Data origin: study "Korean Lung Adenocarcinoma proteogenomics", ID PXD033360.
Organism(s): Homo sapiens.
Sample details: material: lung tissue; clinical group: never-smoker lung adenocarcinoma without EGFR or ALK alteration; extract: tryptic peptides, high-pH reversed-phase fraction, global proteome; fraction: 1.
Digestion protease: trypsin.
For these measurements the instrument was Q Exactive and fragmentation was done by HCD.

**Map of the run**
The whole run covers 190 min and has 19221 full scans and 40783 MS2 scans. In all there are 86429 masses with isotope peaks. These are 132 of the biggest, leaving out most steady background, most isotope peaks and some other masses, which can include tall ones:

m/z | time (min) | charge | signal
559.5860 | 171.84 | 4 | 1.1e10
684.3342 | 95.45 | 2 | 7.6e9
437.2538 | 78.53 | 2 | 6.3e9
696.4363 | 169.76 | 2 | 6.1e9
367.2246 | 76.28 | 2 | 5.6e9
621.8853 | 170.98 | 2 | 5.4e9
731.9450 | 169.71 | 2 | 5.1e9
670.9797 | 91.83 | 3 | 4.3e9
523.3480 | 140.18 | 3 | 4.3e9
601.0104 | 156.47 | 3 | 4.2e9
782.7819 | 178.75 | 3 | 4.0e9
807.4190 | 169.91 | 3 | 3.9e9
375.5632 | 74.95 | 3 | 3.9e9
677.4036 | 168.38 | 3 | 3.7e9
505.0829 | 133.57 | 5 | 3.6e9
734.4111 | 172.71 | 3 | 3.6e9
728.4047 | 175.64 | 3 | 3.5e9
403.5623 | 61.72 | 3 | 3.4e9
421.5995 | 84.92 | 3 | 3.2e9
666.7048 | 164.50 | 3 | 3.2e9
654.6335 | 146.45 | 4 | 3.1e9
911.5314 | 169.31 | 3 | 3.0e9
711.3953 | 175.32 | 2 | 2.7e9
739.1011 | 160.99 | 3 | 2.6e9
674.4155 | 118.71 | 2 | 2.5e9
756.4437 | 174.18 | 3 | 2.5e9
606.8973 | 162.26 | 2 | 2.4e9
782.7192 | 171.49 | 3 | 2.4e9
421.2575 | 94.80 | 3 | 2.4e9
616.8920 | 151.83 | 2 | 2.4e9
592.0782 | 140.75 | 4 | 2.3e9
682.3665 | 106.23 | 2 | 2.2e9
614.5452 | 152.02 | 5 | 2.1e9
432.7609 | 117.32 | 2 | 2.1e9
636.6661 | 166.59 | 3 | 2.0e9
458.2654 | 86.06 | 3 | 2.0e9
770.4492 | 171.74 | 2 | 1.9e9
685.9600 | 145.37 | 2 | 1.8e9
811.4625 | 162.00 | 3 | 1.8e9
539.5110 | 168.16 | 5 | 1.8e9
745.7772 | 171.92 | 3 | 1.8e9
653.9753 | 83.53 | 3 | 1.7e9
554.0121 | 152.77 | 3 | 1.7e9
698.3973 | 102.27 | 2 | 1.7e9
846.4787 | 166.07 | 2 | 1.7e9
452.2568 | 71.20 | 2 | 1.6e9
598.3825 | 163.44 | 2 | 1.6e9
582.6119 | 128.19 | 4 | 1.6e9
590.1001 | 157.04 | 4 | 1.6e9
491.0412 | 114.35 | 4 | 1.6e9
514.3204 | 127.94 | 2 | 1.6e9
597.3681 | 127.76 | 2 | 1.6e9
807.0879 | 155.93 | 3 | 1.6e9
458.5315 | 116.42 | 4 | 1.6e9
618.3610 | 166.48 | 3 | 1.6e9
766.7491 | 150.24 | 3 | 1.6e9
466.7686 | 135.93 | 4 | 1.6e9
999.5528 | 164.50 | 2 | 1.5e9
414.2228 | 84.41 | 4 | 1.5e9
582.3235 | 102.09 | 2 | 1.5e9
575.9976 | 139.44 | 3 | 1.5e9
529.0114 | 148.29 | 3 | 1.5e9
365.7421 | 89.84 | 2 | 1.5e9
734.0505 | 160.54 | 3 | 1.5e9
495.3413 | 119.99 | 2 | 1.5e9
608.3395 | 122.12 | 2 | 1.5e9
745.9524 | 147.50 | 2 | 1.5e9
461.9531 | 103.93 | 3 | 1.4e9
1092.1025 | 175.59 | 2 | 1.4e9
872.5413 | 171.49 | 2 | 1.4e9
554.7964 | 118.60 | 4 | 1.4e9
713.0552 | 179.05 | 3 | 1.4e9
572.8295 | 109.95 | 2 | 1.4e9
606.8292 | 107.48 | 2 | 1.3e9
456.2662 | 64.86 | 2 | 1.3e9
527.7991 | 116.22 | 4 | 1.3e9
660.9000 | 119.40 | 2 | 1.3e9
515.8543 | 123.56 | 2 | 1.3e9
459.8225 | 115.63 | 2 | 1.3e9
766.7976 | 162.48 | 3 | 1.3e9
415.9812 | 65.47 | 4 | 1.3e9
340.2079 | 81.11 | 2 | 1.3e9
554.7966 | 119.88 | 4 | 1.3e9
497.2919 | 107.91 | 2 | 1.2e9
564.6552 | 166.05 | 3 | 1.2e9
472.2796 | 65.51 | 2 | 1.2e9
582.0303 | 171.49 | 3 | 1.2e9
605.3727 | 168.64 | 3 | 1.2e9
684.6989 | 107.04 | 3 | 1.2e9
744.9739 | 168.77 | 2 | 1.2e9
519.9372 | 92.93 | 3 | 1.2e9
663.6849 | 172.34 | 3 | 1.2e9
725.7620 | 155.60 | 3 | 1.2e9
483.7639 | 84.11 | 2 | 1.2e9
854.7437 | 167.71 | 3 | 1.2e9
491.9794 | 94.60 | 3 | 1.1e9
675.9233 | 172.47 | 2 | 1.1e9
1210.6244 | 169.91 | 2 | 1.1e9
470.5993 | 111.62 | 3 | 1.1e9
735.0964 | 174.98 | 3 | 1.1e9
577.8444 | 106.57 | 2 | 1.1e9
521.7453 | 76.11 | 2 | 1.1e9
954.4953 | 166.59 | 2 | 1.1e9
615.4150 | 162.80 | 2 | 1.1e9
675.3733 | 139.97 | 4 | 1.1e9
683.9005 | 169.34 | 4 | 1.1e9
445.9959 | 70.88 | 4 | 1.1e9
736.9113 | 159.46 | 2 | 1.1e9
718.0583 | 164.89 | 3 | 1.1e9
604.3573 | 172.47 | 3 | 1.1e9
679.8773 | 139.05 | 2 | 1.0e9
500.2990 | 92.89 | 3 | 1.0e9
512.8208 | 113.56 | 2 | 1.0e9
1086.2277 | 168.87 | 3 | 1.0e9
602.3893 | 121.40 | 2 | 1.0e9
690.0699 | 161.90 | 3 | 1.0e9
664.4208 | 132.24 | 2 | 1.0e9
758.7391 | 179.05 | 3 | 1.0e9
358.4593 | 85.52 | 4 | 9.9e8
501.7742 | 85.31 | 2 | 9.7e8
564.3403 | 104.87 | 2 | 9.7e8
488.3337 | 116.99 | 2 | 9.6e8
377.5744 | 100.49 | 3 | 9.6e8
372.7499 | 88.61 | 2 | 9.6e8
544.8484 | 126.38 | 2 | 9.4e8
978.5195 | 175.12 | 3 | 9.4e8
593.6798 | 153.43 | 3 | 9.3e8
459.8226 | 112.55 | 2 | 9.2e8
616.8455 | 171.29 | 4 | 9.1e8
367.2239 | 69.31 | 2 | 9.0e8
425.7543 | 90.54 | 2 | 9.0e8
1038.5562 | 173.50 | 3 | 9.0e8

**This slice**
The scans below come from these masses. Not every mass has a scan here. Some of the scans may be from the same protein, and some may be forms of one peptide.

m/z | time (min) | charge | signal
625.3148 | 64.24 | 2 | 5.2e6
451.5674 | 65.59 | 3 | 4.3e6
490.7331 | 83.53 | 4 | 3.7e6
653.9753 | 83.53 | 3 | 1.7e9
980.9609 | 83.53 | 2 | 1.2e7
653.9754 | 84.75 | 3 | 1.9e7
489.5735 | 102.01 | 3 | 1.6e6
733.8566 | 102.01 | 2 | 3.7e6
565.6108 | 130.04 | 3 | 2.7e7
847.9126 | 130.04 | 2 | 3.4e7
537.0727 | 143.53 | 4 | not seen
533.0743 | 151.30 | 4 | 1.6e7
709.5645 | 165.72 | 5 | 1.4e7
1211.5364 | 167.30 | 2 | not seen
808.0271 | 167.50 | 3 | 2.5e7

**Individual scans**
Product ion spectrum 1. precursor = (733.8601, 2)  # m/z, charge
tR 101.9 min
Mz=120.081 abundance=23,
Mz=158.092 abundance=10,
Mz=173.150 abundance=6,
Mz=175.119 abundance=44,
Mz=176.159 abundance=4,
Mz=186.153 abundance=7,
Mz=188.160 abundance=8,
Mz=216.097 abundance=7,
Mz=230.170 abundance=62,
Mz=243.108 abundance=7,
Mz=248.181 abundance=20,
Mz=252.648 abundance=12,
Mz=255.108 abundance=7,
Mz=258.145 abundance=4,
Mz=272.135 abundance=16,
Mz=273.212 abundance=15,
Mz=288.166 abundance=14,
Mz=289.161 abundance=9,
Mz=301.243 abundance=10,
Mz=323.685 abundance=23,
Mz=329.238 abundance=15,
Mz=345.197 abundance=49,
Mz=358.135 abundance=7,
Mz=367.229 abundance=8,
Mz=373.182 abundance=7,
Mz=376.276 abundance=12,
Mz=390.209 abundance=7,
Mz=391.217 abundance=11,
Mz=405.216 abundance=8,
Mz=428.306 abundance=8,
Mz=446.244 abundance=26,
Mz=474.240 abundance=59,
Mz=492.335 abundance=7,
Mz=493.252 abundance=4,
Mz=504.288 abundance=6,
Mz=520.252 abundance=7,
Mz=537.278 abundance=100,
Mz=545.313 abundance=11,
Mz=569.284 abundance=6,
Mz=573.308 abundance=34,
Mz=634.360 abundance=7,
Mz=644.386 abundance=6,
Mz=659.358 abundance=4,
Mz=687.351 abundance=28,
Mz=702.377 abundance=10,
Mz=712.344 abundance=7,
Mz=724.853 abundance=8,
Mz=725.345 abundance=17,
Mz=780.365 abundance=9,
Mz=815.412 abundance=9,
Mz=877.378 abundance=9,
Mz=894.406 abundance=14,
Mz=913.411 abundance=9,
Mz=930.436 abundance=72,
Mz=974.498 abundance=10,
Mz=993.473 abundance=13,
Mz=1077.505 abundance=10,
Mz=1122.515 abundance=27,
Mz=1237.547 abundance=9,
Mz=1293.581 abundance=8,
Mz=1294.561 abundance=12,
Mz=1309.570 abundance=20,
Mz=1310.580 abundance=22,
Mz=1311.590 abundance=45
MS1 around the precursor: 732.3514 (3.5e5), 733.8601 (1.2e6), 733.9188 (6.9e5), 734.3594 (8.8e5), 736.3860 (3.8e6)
Annotation:
  120.08 F immonium
  158.09 y1-NH3
  175.12 y1
  216.10 internal-TN
  230.17 intact tag
  243.11 internal-NQ
  272.14 y2-NH3
  289.16 y2
  345.20 b1
  358.14 internal-NQD
  373.18 y3-NH3
  390.21 y3
  446.24 a2
  474.24 b2
  520.25 y4-NH3
  537.28 y4
  545.31 a3
  573.31 b3
  659.36 a4
  687.35 b4
  724.85 parent-H2O++
  725.35 parent-NH3++
  780.37 y6
  815.41 b5
  877.38 y7-NH3
  894.41 y7
  913.41 b6-NH3
  930.44 b6
  993.47 y8
  1077.51 b7
  1122.52 y9
Candidate: [+229.1629]-DEVNQDFTNR
Certainty: 99%

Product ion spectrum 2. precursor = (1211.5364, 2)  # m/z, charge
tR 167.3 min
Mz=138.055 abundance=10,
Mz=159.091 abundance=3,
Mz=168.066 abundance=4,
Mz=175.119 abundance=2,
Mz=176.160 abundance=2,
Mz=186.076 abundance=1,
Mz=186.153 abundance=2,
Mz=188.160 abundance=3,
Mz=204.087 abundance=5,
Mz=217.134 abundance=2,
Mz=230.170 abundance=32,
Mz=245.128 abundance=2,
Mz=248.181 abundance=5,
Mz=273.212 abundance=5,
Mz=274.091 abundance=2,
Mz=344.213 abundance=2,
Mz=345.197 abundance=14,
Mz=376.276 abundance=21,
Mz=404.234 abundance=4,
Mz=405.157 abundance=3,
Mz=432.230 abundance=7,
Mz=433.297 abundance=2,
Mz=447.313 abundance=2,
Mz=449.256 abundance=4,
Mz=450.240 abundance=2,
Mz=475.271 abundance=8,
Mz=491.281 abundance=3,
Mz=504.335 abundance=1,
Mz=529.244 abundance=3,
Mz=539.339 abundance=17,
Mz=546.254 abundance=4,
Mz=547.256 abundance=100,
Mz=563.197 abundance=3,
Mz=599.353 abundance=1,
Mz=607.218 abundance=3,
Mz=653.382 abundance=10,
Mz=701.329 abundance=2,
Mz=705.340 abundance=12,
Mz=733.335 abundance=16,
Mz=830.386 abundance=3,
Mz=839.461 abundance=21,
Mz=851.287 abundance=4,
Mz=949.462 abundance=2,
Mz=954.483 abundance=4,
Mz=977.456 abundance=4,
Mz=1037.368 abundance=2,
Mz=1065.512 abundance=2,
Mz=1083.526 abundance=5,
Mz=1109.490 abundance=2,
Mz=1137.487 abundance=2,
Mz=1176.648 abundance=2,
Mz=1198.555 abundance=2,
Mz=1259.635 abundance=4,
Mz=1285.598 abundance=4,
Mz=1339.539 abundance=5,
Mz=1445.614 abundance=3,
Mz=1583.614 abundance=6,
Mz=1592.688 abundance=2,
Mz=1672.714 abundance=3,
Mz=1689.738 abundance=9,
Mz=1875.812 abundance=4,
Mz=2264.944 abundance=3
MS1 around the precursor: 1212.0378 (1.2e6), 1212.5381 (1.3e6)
Annotation:
  159.09 W immonium
  217.13 internal-PF-CO
  230.17 intact tag
  245.13 internal-PF
  345.20 b1
  376.28 y1
  404.23 a2
  405.16 internal-PFC[+57.0215]
  432.23 b2
  529.24 b3-H2O
  539.34 y2
  547.26 b3
  607.22 internal-PFC[+57.0215]SD
  653.38 y3
  705.34 a4
  733.34 b4
  830.39 b5
  839.46 y4
  949.46 a6
  954.48 y5
  977.46 b6
  1065.51 y6-H2O
  1083.53 y6
  1109.49 a7
  1137.49 b7
  1198.56 y7
  1285.60 y8
  1339.54 b9
  1445.61 y9
  1583.61 b11
  1592.69 y10
  1672.71 y11-NH3
  1689.74 y11
  1875.81 y12
Candidate: [+229.1629]-DSDWPFC[+57.0215]SDEDWNYK[+229.1629]
Certainty: 99%

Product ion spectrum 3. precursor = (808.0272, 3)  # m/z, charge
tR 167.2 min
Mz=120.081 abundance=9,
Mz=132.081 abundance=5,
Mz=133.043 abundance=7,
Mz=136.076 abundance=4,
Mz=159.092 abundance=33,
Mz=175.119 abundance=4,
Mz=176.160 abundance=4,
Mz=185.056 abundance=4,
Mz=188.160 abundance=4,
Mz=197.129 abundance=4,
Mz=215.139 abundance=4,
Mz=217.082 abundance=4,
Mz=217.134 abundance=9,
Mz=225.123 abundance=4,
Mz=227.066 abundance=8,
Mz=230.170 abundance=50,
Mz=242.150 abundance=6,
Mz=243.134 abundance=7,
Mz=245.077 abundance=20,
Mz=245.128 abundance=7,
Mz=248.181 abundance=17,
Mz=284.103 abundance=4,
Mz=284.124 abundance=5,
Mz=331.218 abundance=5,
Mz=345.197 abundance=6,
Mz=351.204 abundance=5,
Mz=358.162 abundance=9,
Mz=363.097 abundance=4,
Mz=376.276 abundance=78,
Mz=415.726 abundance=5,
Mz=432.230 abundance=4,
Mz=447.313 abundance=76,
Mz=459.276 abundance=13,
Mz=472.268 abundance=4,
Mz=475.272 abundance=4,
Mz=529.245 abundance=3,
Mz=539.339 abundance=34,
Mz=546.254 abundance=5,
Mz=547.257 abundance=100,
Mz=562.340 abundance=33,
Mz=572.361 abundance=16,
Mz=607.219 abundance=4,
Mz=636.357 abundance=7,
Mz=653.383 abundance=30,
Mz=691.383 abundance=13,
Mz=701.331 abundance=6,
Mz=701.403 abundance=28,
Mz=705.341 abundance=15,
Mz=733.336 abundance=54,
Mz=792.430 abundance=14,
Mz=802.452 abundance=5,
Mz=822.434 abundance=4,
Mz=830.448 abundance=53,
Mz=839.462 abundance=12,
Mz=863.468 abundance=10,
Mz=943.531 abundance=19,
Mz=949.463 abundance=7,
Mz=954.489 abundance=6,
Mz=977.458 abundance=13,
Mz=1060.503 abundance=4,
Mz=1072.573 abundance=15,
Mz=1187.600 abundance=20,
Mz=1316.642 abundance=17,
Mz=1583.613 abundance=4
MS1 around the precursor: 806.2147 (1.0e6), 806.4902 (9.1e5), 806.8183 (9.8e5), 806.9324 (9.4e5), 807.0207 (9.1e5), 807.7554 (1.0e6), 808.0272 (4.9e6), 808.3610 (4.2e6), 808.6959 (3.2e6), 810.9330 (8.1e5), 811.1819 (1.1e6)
The same neutral mass as scan 2, at another charge and at about the same time. Shared peaks include scan 2's b4, b6, b11, y1, y2, y3, y4 and y5.
Annotation:
  120.08 F immonium
  133.04 C(cam) immonium
  136.08 Y immonium
  159.09 W immonium
  217.08 internal-DE-CO
  217.13 internal-PF-CO
  227.07 internal-DE-H2O
  230.17 intact tag
  245.08 internal-DE
  245.13 internal-PF
  345.20 b1
  363.10 internal-C[+57.0215]SD
  376.28 y1
  432.23 b2
  529.25 b3-H2O
  539.34 y2
  547.26 b3
  607.22 internal-PFC[+57.0215]SD
  636.36 y3-NH3
  653.38 y3
  705.34 a4
  733.34 b4
  822.43 y4-NH3
  839.46 y4
  949.46 a6
  954.49 y5
  977.46 b6
  1583.61 b11
Candidate: [+229.1629]-DSDWPFC[+57.0215]SDEDWNYK[+229.1629]
Certainty: 99%
Looks chimeric with: [+229.1629]-TQLEELEDELQATEDAK[+229.1629] (3+), giving y2 447.31, b2 459.28, y3 562.34, b3 572.36, y4 691.38, b4 701.40, y5 792.43, b5 830.45, y6 863.47, b6 943.53, b7 1072.57, b8 1187.60, b9 1316.64

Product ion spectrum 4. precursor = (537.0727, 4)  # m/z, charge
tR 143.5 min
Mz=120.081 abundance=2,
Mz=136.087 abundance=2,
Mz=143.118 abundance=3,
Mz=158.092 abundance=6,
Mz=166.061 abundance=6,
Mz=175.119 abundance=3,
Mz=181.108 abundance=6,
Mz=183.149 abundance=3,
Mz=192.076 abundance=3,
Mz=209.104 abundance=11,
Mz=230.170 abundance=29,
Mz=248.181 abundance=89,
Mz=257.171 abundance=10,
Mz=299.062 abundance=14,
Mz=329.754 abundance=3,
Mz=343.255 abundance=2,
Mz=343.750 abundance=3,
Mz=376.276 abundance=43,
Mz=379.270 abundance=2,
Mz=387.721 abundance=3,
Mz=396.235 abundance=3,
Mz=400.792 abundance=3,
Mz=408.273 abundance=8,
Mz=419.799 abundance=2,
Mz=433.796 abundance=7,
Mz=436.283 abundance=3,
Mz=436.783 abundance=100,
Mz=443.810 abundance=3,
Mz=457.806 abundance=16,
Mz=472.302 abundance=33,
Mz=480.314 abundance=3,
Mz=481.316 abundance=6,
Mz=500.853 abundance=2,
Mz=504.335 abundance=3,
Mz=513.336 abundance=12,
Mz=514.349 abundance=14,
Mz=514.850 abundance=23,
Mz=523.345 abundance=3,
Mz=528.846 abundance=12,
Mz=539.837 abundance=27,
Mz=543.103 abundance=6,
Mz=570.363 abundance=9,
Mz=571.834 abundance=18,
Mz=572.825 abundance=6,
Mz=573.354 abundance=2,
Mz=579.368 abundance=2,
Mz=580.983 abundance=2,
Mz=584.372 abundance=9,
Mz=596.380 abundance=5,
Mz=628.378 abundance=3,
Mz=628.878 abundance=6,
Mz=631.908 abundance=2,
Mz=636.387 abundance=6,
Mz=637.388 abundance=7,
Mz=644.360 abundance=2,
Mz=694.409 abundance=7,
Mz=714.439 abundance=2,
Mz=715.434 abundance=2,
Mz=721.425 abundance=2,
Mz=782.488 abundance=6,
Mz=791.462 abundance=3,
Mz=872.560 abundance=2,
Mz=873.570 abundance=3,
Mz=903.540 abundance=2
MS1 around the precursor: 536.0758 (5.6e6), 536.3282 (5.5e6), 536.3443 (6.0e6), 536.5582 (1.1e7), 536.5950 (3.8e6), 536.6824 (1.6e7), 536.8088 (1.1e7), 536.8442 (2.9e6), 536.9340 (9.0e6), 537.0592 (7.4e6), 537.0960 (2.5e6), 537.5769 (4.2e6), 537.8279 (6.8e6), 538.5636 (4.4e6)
Annotation:
  120.08 F immonium
  230.17 intact tag
  376.28 y1
  387.72 y5-NH3++
  396.24 y5++
  523.35 y2
  571.83 b6++
  628.38 b7++
  637.39 y3
  694.41 y4
  791.46 y5
Candidate: [+229.1629]-M[+15.9949]K[+229.1629]PVPDLVPGNFK[+229.1629]
Certainty: 35%
Other contenders: [+229.1629]-MK[+229.1629]PVP[+15.9949]DLVPGNFK[+229.1629] 35%
The doubt is over which residue is modified.

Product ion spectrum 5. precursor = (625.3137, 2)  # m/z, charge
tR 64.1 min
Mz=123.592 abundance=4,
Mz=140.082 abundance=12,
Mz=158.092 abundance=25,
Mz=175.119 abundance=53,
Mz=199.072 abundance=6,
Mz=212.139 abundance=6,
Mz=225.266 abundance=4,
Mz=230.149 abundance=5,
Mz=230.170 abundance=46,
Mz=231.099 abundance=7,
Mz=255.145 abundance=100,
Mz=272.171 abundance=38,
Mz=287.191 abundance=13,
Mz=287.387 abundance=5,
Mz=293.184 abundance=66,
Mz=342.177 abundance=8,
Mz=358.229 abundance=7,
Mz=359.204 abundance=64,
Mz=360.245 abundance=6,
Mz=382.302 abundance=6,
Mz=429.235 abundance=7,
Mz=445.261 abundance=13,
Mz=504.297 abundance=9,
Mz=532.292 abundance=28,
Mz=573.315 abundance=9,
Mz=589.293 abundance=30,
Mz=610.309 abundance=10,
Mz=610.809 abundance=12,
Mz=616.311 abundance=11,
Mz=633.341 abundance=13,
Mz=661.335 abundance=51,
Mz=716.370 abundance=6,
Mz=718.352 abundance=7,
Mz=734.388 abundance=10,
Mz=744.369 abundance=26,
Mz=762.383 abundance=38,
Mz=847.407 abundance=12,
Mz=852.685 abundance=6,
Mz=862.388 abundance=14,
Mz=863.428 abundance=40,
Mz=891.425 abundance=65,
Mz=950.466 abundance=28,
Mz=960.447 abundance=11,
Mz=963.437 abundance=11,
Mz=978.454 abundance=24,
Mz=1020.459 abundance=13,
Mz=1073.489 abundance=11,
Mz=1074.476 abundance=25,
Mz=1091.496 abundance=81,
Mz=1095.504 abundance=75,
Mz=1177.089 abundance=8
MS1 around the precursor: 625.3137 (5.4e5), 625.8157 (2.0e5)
Annotation:
  158.09 y1-NH3
  175.12 y1
  230.17 intact tag
  231.10 internal-ET
  255.15 y2-NH3
  272.17 y2
  287.19 b1
  342.18 y3-NH3
  359.20 y3
  360.25 a2
  445.26 b3
  504.30 a4
  532.29 b4
  589.29 y5
  616.31 parent-H2O++
  633.34 a5
  661.34 b5
  734.39 a6
  744.37 b6-H2O
  762.38 b6
  862.39 y8
  863.43 a7
  891.43 b7
  950.47 a8
  960.45 b8-H2O
  963.44 y9
  978.45 b8
Candidate: [+229.1629]-GTGSETESPR
Certainty: 99%

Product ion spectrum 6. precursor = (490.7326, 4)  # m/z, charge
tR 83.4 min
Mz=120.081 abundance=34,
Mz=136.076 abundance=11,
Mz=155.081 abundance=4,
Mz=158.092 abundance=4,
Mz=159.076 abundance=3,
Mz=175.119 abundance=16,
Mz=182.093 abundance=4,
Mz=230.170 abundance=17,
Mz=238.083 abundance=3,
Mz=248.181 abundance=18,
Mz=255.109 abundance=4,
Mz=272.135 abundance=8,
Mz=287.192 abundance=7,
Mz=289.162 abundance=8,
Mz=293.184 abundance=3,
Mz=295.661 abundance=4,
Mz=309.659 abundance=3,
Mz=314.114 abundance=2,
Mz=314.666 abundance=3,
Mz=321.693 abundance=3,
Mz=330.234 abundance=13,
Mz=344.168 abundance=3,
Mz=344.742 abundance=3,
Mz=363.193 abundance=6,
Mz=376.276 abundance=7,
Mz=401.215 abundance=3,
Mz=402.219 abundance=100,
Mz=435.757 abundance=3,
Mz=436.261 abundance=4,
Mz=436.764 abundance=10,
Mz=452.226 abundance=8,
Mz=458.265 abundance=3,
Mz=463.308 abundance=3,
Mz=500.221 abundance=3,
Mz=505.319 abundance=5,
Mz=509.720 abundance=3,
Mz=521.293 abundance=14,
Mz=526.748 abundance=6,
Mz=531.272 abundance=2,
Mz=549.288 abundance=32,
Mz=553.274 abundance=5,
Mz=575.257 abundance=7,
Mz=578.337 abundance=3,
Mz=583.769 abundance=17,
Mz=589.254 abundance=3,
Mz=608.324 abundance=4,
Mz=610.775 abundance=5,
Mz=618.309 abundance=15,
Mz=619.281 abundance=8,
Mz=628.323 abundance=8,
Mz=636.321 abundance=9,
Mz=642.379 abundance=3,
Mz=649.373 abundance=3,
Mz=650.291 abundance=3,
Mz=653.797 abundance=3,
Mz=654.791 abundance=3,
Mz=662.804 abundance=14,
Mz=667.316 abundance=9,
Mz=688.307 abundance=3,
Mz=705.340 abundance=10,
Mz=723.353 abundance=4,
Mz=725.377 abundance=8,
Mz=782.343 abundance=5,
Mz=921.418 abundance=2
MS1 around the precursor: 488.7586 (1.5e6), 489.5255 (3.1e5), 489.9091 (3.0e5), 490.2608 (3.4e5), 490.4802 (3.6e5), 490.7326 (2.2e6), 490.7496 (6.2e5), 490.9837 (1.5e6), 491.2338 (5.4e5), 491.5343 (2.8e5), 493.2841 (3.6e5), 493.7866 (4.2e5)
Annotation:
  120.08 F immonium
  136.08 Y immonium
  158.09 y1-NH3
  159.08 internal-SA
  175.12 y1
  230.17 intact tag
  272.14 y2-NH3
  287.19 b1
  289.16 y2
  402.22 b2
  452.23 y3
  500.22 internal-NNRD
  521.29 a3
  526.75 y8++
  531.27 b3-H2O
  549.29 b3
  553.27 y4
  575.26 y9-NH3++
  583.77 y9++
  608.32 a4
  610.78 y10-NH3++
  618.31 b4-H2O
  619.28 y10++
  636.32 b4
  650.29 y5-NH3
  653.80 y11-H2O++
  662.80 y11++
  667.32 y5
  705.34 b5-H2O
  723.35 b5
  782.34 y6
  921.42 y7-NH3
Candidate: [+229.1629]-GDFSSANNRDNTYNR
Certainty: 99%

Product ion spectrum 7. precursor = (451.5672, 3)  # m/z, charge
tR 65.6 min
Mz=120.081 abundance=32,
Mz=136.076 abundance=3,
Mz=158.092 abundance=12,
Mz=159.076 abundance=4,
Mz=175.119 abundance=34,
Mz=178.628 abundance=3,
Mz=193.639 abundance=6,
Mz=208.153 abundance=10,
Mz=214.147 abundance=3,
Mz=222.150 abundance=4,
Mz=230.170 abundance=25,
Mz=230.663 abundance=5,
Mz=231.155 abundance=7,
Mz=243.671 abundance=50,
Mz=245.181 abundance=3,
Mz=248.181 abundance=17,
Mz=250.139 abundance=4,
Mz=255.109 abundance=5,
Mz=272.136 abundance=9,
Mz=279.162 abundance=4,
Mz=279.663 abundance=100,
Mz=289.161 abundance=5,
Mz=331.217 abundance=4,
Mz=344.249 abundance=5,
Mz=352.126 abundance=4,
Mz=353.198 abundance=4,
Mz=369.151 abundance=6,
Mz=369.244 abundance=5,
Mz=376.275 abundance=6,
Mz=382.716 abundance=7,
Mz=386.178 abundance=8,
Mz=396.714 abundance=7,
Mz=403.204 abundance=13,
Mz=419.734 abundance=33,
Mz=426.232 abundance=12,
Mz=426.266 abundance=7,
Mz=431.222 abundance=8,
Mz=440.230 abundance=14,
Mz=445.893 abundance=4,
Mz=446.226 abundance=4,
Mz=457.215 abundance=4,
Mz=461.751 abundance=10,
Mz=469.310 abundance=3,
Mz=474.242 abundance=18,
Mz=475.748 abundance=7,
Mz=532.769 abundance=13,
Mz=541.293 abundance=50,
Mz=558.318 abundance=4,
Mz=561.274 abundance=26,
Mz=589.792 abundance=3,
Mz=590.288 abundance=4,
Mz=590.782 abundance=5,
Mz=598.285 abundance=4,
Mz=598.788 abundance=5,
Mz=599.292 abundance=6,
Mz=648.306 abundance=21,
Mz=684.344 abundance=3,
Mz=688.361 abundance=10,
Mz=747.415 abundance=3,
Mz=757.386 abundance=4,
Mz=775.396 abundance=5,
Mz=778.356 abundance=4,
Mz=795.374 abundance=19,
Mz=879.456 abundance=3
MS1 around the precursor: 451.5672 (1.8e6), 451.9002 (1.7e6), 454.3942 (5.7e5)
Annotation:
  120.08 F immonium
  158.09 y1-NH3
  159.08 internal-SA
  175.12 y1
  193.64 b1++
  222.15 b2++
  230.17 intact tag
  272.14 y2-NH3
  279.66 b3++
  289.16 y2
  353.20 b4++
  386.18 y3-NH3
  396.71 b5++
  403.20 y3
  426.27 b2-NH3
  431.22 b6-H2O++
  440.23 b6++
  445.89 parent-NH3+++
  446.23 parent-NH3+++ 13C
  457.22 y4-NH3
  474.24 y4
  475.75 b7++
  532.77 b8++
  541.29 b3-NH3
  558.32 b3
  561.27 y5
  589.79 b9++
  590.29 b9++ 13C
  648.31 y6
  688.36 b4-NH3
  775.40 b5-NH3
  795.37 y7
  879.46 b6
Candidate: [+229.1629]-RGDFSSANNR
Certainty: 99%

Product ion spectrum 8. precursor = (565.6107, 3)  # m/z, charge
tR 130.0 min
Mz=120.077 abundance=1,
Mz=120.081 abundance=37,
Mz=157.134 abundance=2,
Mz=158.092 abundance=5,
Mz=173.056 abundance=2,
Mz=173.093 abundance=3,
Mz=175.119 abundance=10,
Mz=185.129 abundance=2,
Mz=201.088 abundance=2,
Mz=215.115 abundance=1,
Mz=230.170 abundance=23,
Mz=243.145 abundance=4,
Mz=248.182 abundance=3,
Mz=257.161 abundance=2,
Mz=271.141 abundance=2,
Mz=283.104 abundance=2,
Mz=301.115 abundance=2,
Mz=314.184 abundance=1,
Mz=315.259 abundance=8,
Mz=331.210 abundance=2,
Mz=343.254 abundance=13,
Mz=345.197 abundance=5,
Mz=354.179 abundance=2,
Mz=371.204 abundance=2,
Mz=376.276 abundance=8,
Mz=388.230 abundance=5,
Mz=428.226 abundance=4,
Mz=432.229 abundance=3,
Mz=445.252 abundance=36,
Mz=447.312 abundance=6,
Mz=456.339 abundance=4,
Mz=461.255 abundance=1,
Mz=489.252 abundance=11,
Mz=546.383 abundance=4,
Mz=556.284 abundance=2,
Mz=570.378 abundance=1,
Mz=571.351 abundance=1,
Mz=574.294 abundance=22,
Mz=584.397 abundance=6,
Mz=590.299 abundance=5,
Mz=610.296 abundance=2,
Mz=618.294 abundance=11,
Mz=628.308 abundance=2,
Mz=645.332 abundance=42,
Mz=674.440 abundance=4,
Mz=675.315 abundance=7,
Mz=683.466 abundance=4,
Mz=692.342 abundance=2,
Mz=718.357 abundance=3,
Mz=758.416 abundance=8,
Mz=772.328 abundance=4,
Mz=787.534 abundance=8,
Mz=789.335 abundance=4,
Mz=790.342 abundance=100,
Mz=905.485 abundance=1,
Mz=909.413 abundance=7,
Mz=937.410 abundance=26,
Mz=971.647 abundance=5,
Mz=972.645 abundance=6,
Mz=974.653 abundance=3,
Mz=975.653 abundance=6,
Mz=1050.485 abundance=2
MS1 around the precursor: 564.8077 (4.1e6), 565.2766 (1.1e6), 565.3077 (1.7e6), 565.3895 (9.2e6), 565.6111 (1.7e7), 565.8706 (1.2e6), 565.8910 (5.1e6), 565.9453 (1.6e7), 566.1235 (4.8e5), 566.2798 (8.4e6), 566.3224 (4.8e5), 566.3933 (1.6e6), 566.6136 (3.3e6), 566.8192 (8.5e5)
Annotation:
  120.08 F immonium
  157.13 internal-LA-CO
  158.09 y1-NH3
  173.06 internal-GD
  173.09 internal-AE-CO
  175.12 y1
  185.13 internal-LA
  201.09 internal-AE
  230.17 intact tag
  257.16 y2-NH3
  271.14 internal-GGGV
  301.12 internal-EGGG
  314.18 y3-NH3
  331.21 y3
  345.20 b1
  371.20 y4-NH3
  388.23 y4
  428.23 y5-NH3
  432.23 b2
  445.25 y5
  461.26 a3
  489.25 b3
  556.28 y6-H2O
  574.29 y6
  590.30 a4
  618.29 b4
  628.31 y7-NH3
  645.33 y7
  675.32 b5
  758.42 y8
  772.33 b6-H2O
  790.34 b6
  905.49 y9
  909.41 a7
  937.41 b7
  1050.49 b8
Candidate: [+229.1629]-DSGEGDFLAEGGGVR
Certainty: 99%

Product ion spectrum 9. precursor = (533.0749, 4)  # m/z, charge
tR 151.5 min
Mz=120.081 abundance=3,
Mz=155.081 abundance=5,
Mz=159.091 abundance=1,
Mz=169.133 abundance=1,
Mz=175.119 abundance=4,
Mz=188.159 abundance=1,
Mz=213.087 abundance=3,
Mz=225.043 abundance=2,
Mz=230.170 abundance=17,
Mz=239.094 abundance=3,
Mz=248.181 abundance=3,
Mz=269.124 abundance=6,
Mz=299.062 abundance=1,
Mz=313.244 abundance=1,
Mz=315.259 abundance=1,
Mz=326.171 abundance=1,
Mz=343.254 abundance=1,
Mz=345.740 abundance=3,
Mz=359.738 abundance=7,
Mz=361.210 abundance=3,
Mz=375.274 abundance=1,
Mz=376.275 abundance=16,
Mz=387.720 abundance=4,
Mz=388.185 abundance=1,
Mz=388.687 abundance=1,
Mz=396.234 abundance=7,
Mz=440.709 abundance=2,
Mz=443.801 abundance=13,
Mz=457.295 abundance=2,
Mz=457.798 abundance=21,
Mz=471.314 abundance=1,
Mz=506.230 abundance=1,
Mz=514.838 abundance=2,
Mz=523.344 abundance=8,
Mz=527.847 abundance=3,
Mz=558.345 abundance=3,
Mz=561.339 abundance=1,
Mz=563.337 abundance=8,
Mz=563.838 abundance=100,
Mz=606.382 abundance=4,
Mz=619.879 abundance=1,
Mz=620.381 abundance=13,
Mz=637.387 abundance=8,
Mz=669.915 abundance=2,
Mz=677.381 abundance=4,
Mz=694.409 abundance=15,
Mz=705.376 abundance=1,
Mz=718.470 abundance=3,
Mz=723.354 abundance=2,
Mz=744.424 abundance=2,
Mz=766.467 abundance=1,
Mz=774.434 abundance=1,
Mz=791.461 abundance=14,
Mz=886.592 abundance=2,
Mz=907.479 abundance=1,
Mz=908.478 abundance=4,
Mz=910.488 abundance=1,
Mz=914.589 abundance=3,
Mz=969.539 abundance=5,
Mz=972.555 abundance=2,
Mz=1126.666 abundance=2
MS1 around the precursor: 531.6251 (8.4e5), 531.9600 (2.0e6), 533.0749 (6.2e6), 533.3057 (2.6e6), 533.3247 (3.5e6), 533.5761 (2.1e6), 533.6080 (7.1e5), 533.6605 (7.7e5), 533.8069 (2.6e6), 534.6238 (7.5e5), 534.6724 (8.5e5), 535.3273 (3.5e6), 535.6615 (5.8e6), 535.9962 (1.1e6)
Annotation:
  120.08 F immonium
  155.08 internal-PG
  213.09 internal-PD
  230.17 intact tag
  269.12 internal-PGN
  326.17 internal-PDL
  359.74 b2++
  361.21 b1
  376.28 y1
  387.72 y5-NH3++
  396.23 y5++
  457.80 b4++
  523.34 y2
  563.84 b6++
  620.38 b7++
  637.39 y3
  669.92 b8++
  677.38 y4-NH3
  694.41 y4
  718.47 b2
  774.43 y5-NH3
  791.46 y5
  886.59 a4
  914.59 b4
  1126.67 b6
Candidate: [+229.1629]-MK[+229.1629]PVPDLVPGNFK[+229.1629]
Certainty: 99%

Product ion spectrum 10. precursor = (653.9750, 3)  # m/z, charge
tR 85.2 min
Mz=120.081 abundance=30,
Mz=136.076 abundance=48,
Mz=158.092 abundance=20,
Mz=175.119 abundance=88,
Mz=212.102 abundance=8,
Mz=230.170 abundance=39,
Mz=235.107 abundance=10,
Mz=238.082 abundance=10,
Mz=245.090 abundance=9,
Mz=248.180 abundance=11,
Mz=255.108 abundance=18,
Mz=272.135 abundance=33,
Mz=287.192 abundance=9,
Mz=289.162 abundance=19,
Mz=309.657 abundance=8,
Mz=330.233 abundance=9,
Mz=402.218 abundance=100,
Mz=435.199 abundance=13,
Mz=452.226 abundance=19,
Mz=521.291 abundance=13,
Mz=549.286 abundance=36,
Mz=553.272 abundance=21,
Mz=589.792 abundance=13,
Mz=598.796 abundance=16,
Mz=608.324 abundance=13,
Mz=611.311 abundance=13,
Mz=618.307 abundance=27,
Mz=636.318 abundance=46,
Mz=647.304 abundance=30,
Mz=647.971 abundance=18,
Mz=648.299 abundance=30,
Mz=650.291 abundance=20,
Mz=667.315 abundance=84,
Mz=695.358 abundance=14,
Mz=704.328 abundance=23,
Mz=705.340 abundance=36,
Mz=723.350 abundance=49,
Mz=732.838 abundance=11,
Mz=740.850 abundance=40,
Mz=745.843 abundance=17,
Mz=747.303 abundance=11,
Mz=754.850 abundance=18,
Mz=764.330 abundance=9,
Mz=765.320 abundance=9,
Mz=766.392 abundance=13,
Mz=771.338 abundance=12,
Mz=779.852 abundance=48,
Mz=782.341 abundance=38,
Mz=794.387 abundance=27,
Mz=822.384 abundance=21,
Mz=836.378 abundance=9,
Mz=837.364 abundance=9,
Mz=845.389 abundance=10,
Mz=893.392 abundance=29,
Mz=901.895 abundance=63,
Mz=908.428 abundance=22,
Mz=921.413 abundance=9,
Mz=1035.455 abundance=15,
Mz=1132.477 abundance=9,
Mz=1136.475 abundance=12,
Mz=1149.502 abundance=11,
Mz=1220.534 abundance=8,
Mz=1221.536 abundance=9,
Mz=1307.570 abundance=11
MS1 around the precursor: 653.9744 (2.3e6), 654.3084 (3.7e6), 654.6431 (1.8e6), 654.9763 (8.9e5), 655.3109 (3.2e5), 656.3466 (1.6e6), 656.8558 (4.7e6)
Same neutral mass as scan 6, at another charge, but 2 min later. Recurring here: scan 6's b4, b5, y1, y2, y3, y4, y5 and y6.
Annotation:
  120.08 F immonium
  136.08 Y immonium
  158.09 y1-NH3
  175.12 y1
  230.17 intact tag
  235.11 internal-FS
  272.14 y2-NH3
  287.19 b1
  289.16 y2
  402.22 b2
  435.20 y3-NH3
  452.23 y3
  521.29 a3
  549.29 b3
  553.27 y4
  589.79 b9++
  608.32 a4
  618.31 b4-H2O
  636.32 b4
  647.30 b10++
  647.97 parent-H2O+++
  648.30 parent-NH3+++
  650.29 y5-NH3
  667.32 y5
  695.36 a5
  704.33 b11++
  705.34 b5-H2O
  723.35 b5
  745.84 b12-H2O++
  754.85 b12++
  764.33 y6-H2O
  765.32 y6-NH3
  766.39 a6
  771.34 y13-NH3++
  779.85 y13++
  782.34 y6
  794.39 b6
  836.38 b13++
  837.36 y14++
  908.43 b7
  921.41 y7-NH3
  1035.46 y8-NH3
  1149.50 y9-NH3
  1220.53 y10-NH3
  1221.54 y10-NH3 13C
  1307.57 y11-NH3
Candidate: [+229.1629]-GDFSSANNRDNTYNR
Certainty: 99%

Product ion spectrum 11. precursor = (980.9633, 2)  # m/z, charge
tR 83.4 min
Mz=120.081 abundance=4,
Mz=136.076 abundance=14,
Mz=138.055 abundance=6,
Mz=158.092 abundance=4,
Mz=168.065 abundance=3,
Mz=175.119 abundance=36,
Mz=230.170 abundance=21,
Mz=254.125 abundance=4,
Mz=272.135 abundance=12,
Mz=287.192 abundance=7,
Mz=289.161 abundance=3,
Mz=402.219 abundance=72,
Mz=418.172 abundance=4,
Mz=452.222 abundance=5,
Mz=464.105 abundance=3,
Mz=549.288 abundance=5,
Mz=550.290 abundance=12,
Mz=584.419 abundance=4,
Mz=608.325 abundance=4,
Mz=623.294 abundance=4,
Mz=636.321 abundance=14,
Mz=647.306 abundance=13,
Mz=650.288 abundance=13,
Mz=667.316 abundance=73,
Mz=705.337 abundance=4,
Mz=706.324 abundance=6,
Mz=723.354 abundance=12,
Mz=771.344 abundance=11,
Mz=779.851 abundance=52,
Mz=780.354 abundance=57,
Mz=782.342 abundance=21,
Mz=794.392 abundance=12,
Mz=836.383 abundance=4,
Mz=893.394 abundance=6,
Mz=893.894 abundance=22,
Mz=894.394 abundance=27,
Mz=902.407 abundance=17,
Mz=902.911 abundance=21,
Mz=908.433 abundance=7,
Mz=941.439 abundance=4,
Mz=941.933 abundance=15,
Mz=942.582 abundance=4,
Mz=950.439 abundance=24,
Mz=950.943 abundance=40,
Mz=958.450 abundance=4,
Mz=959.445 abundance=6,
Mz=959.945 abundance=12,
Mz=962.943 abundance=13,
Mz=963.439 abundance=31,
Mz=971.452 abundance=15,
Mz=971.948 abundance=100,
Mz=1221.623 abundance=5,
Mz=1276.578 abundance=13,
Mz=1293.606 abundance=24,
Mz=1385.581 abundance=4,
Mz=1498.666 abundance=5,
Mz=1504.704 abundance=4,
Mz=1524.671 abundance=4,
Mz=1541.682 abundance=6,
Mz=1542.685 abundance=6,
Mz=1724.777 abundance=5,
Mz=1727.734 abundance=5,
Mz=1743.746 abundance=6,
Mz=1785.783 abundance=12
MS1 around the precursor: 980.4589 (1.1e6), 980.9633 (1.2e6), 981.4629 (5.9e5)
Annotation:
  120.08 F immonium
  136.08 Y immonium
  158.09 y1-NH3
  175.12 y1
  230.17 intact tag
  272.14 y2-NH3
  287.19 b1
  289.16 y2
  402.22 b2
  452.22 y3
  549.29 b3
  550.29 b3 13C
  608.33 a4
  636.32 b4
  647.31 b10++
  650.29 y5-NH3
  667.32 y5
  705.34 b5-H2O
  706.32 y12++
  723.35 b5
  771.34 y13-NH3++
  779.85 y13++
  780.35 y13++ 13C
  782.34 y6
  794.39 b6
  836.38 b13++
  893.39 b14++
  893.89 b14++ 13C
  894.39 b14++ 13C2
  908.43 b7
  971.45 parent-H2O++
  971.95 parent-NH3++
  1276.58 b10-NH3
  1293.61 b10
  1541.68 y13-NH3
  1542.69 y13-NH3 13C
  1785.78 b14
Candidate: [+229.1629]-GDFSSANNRDNTYNR isolated at M+1
Certainty: 99%

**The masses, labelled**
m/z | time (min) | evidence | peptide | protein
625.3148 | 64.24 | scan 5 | [+229.1629]-GTGSETESPR | FGA
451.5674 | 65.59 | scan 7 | [+229.1629]-RGDFSSANNR | FGA
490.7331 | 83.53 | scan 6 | [+229.1629]-GDFSSANNRDNTYNR | FGA
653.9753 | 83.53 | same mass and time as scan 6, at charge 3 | [+229.1629]-GDFSSANNRDNTYNR | FGA
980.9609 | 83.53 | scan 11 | [+229.1629]-GDFSSANNRDNTYNR isolated at M+1 | FGA
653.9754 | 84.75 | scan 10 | [+229.1629]-GDFSSANNRDNTYNR | FGA
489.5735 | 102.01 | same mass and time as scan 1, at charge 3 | [+229.1629]-DEVNQDFTNR | FGA
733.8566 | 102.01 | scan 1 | [+229.1629]-DEVNQDFTNR | FGA
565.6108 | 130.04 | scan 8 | [+229.1629]-DSGEGDFLAEGGGVR | FGA
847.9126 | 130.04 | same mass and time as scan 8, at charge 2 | [+229.1629]-DSGEGDFLAEGGGVR | FGA
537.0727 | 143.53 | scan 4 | [+229.1629]-M[+15.9949]K[+229.1629]PVPDLVPGNFK[+229.1629] (only a guess) | FGA, if the peptide is right
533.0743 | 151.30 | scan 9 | [+229.1629]-MK[+229.1629]PVPDLVPGNFK[+229.1629] | FGA
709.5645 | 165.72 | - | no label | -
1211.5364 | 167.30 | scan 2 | [+229.1629]-DSDWPFC[+57.0215]SDEDWNYK[+229.1629] | FGA
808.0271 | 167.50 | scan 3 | [+229.1629]-DSDWPFC[+57.0215]SDEDWNYK[+229.1629] | FGA

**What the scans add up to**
- Scans 1, 2, 3, 5, 6, 7, 8, 9, 10 and 11: 7 peptides of Fibrinogen alpha chain (FGA, P02671). These scans cover residues 21-35, 49-63, 75-84, 114-129, 226-238 and 278-287 of its 866 residues. Scan 4 may belong here too.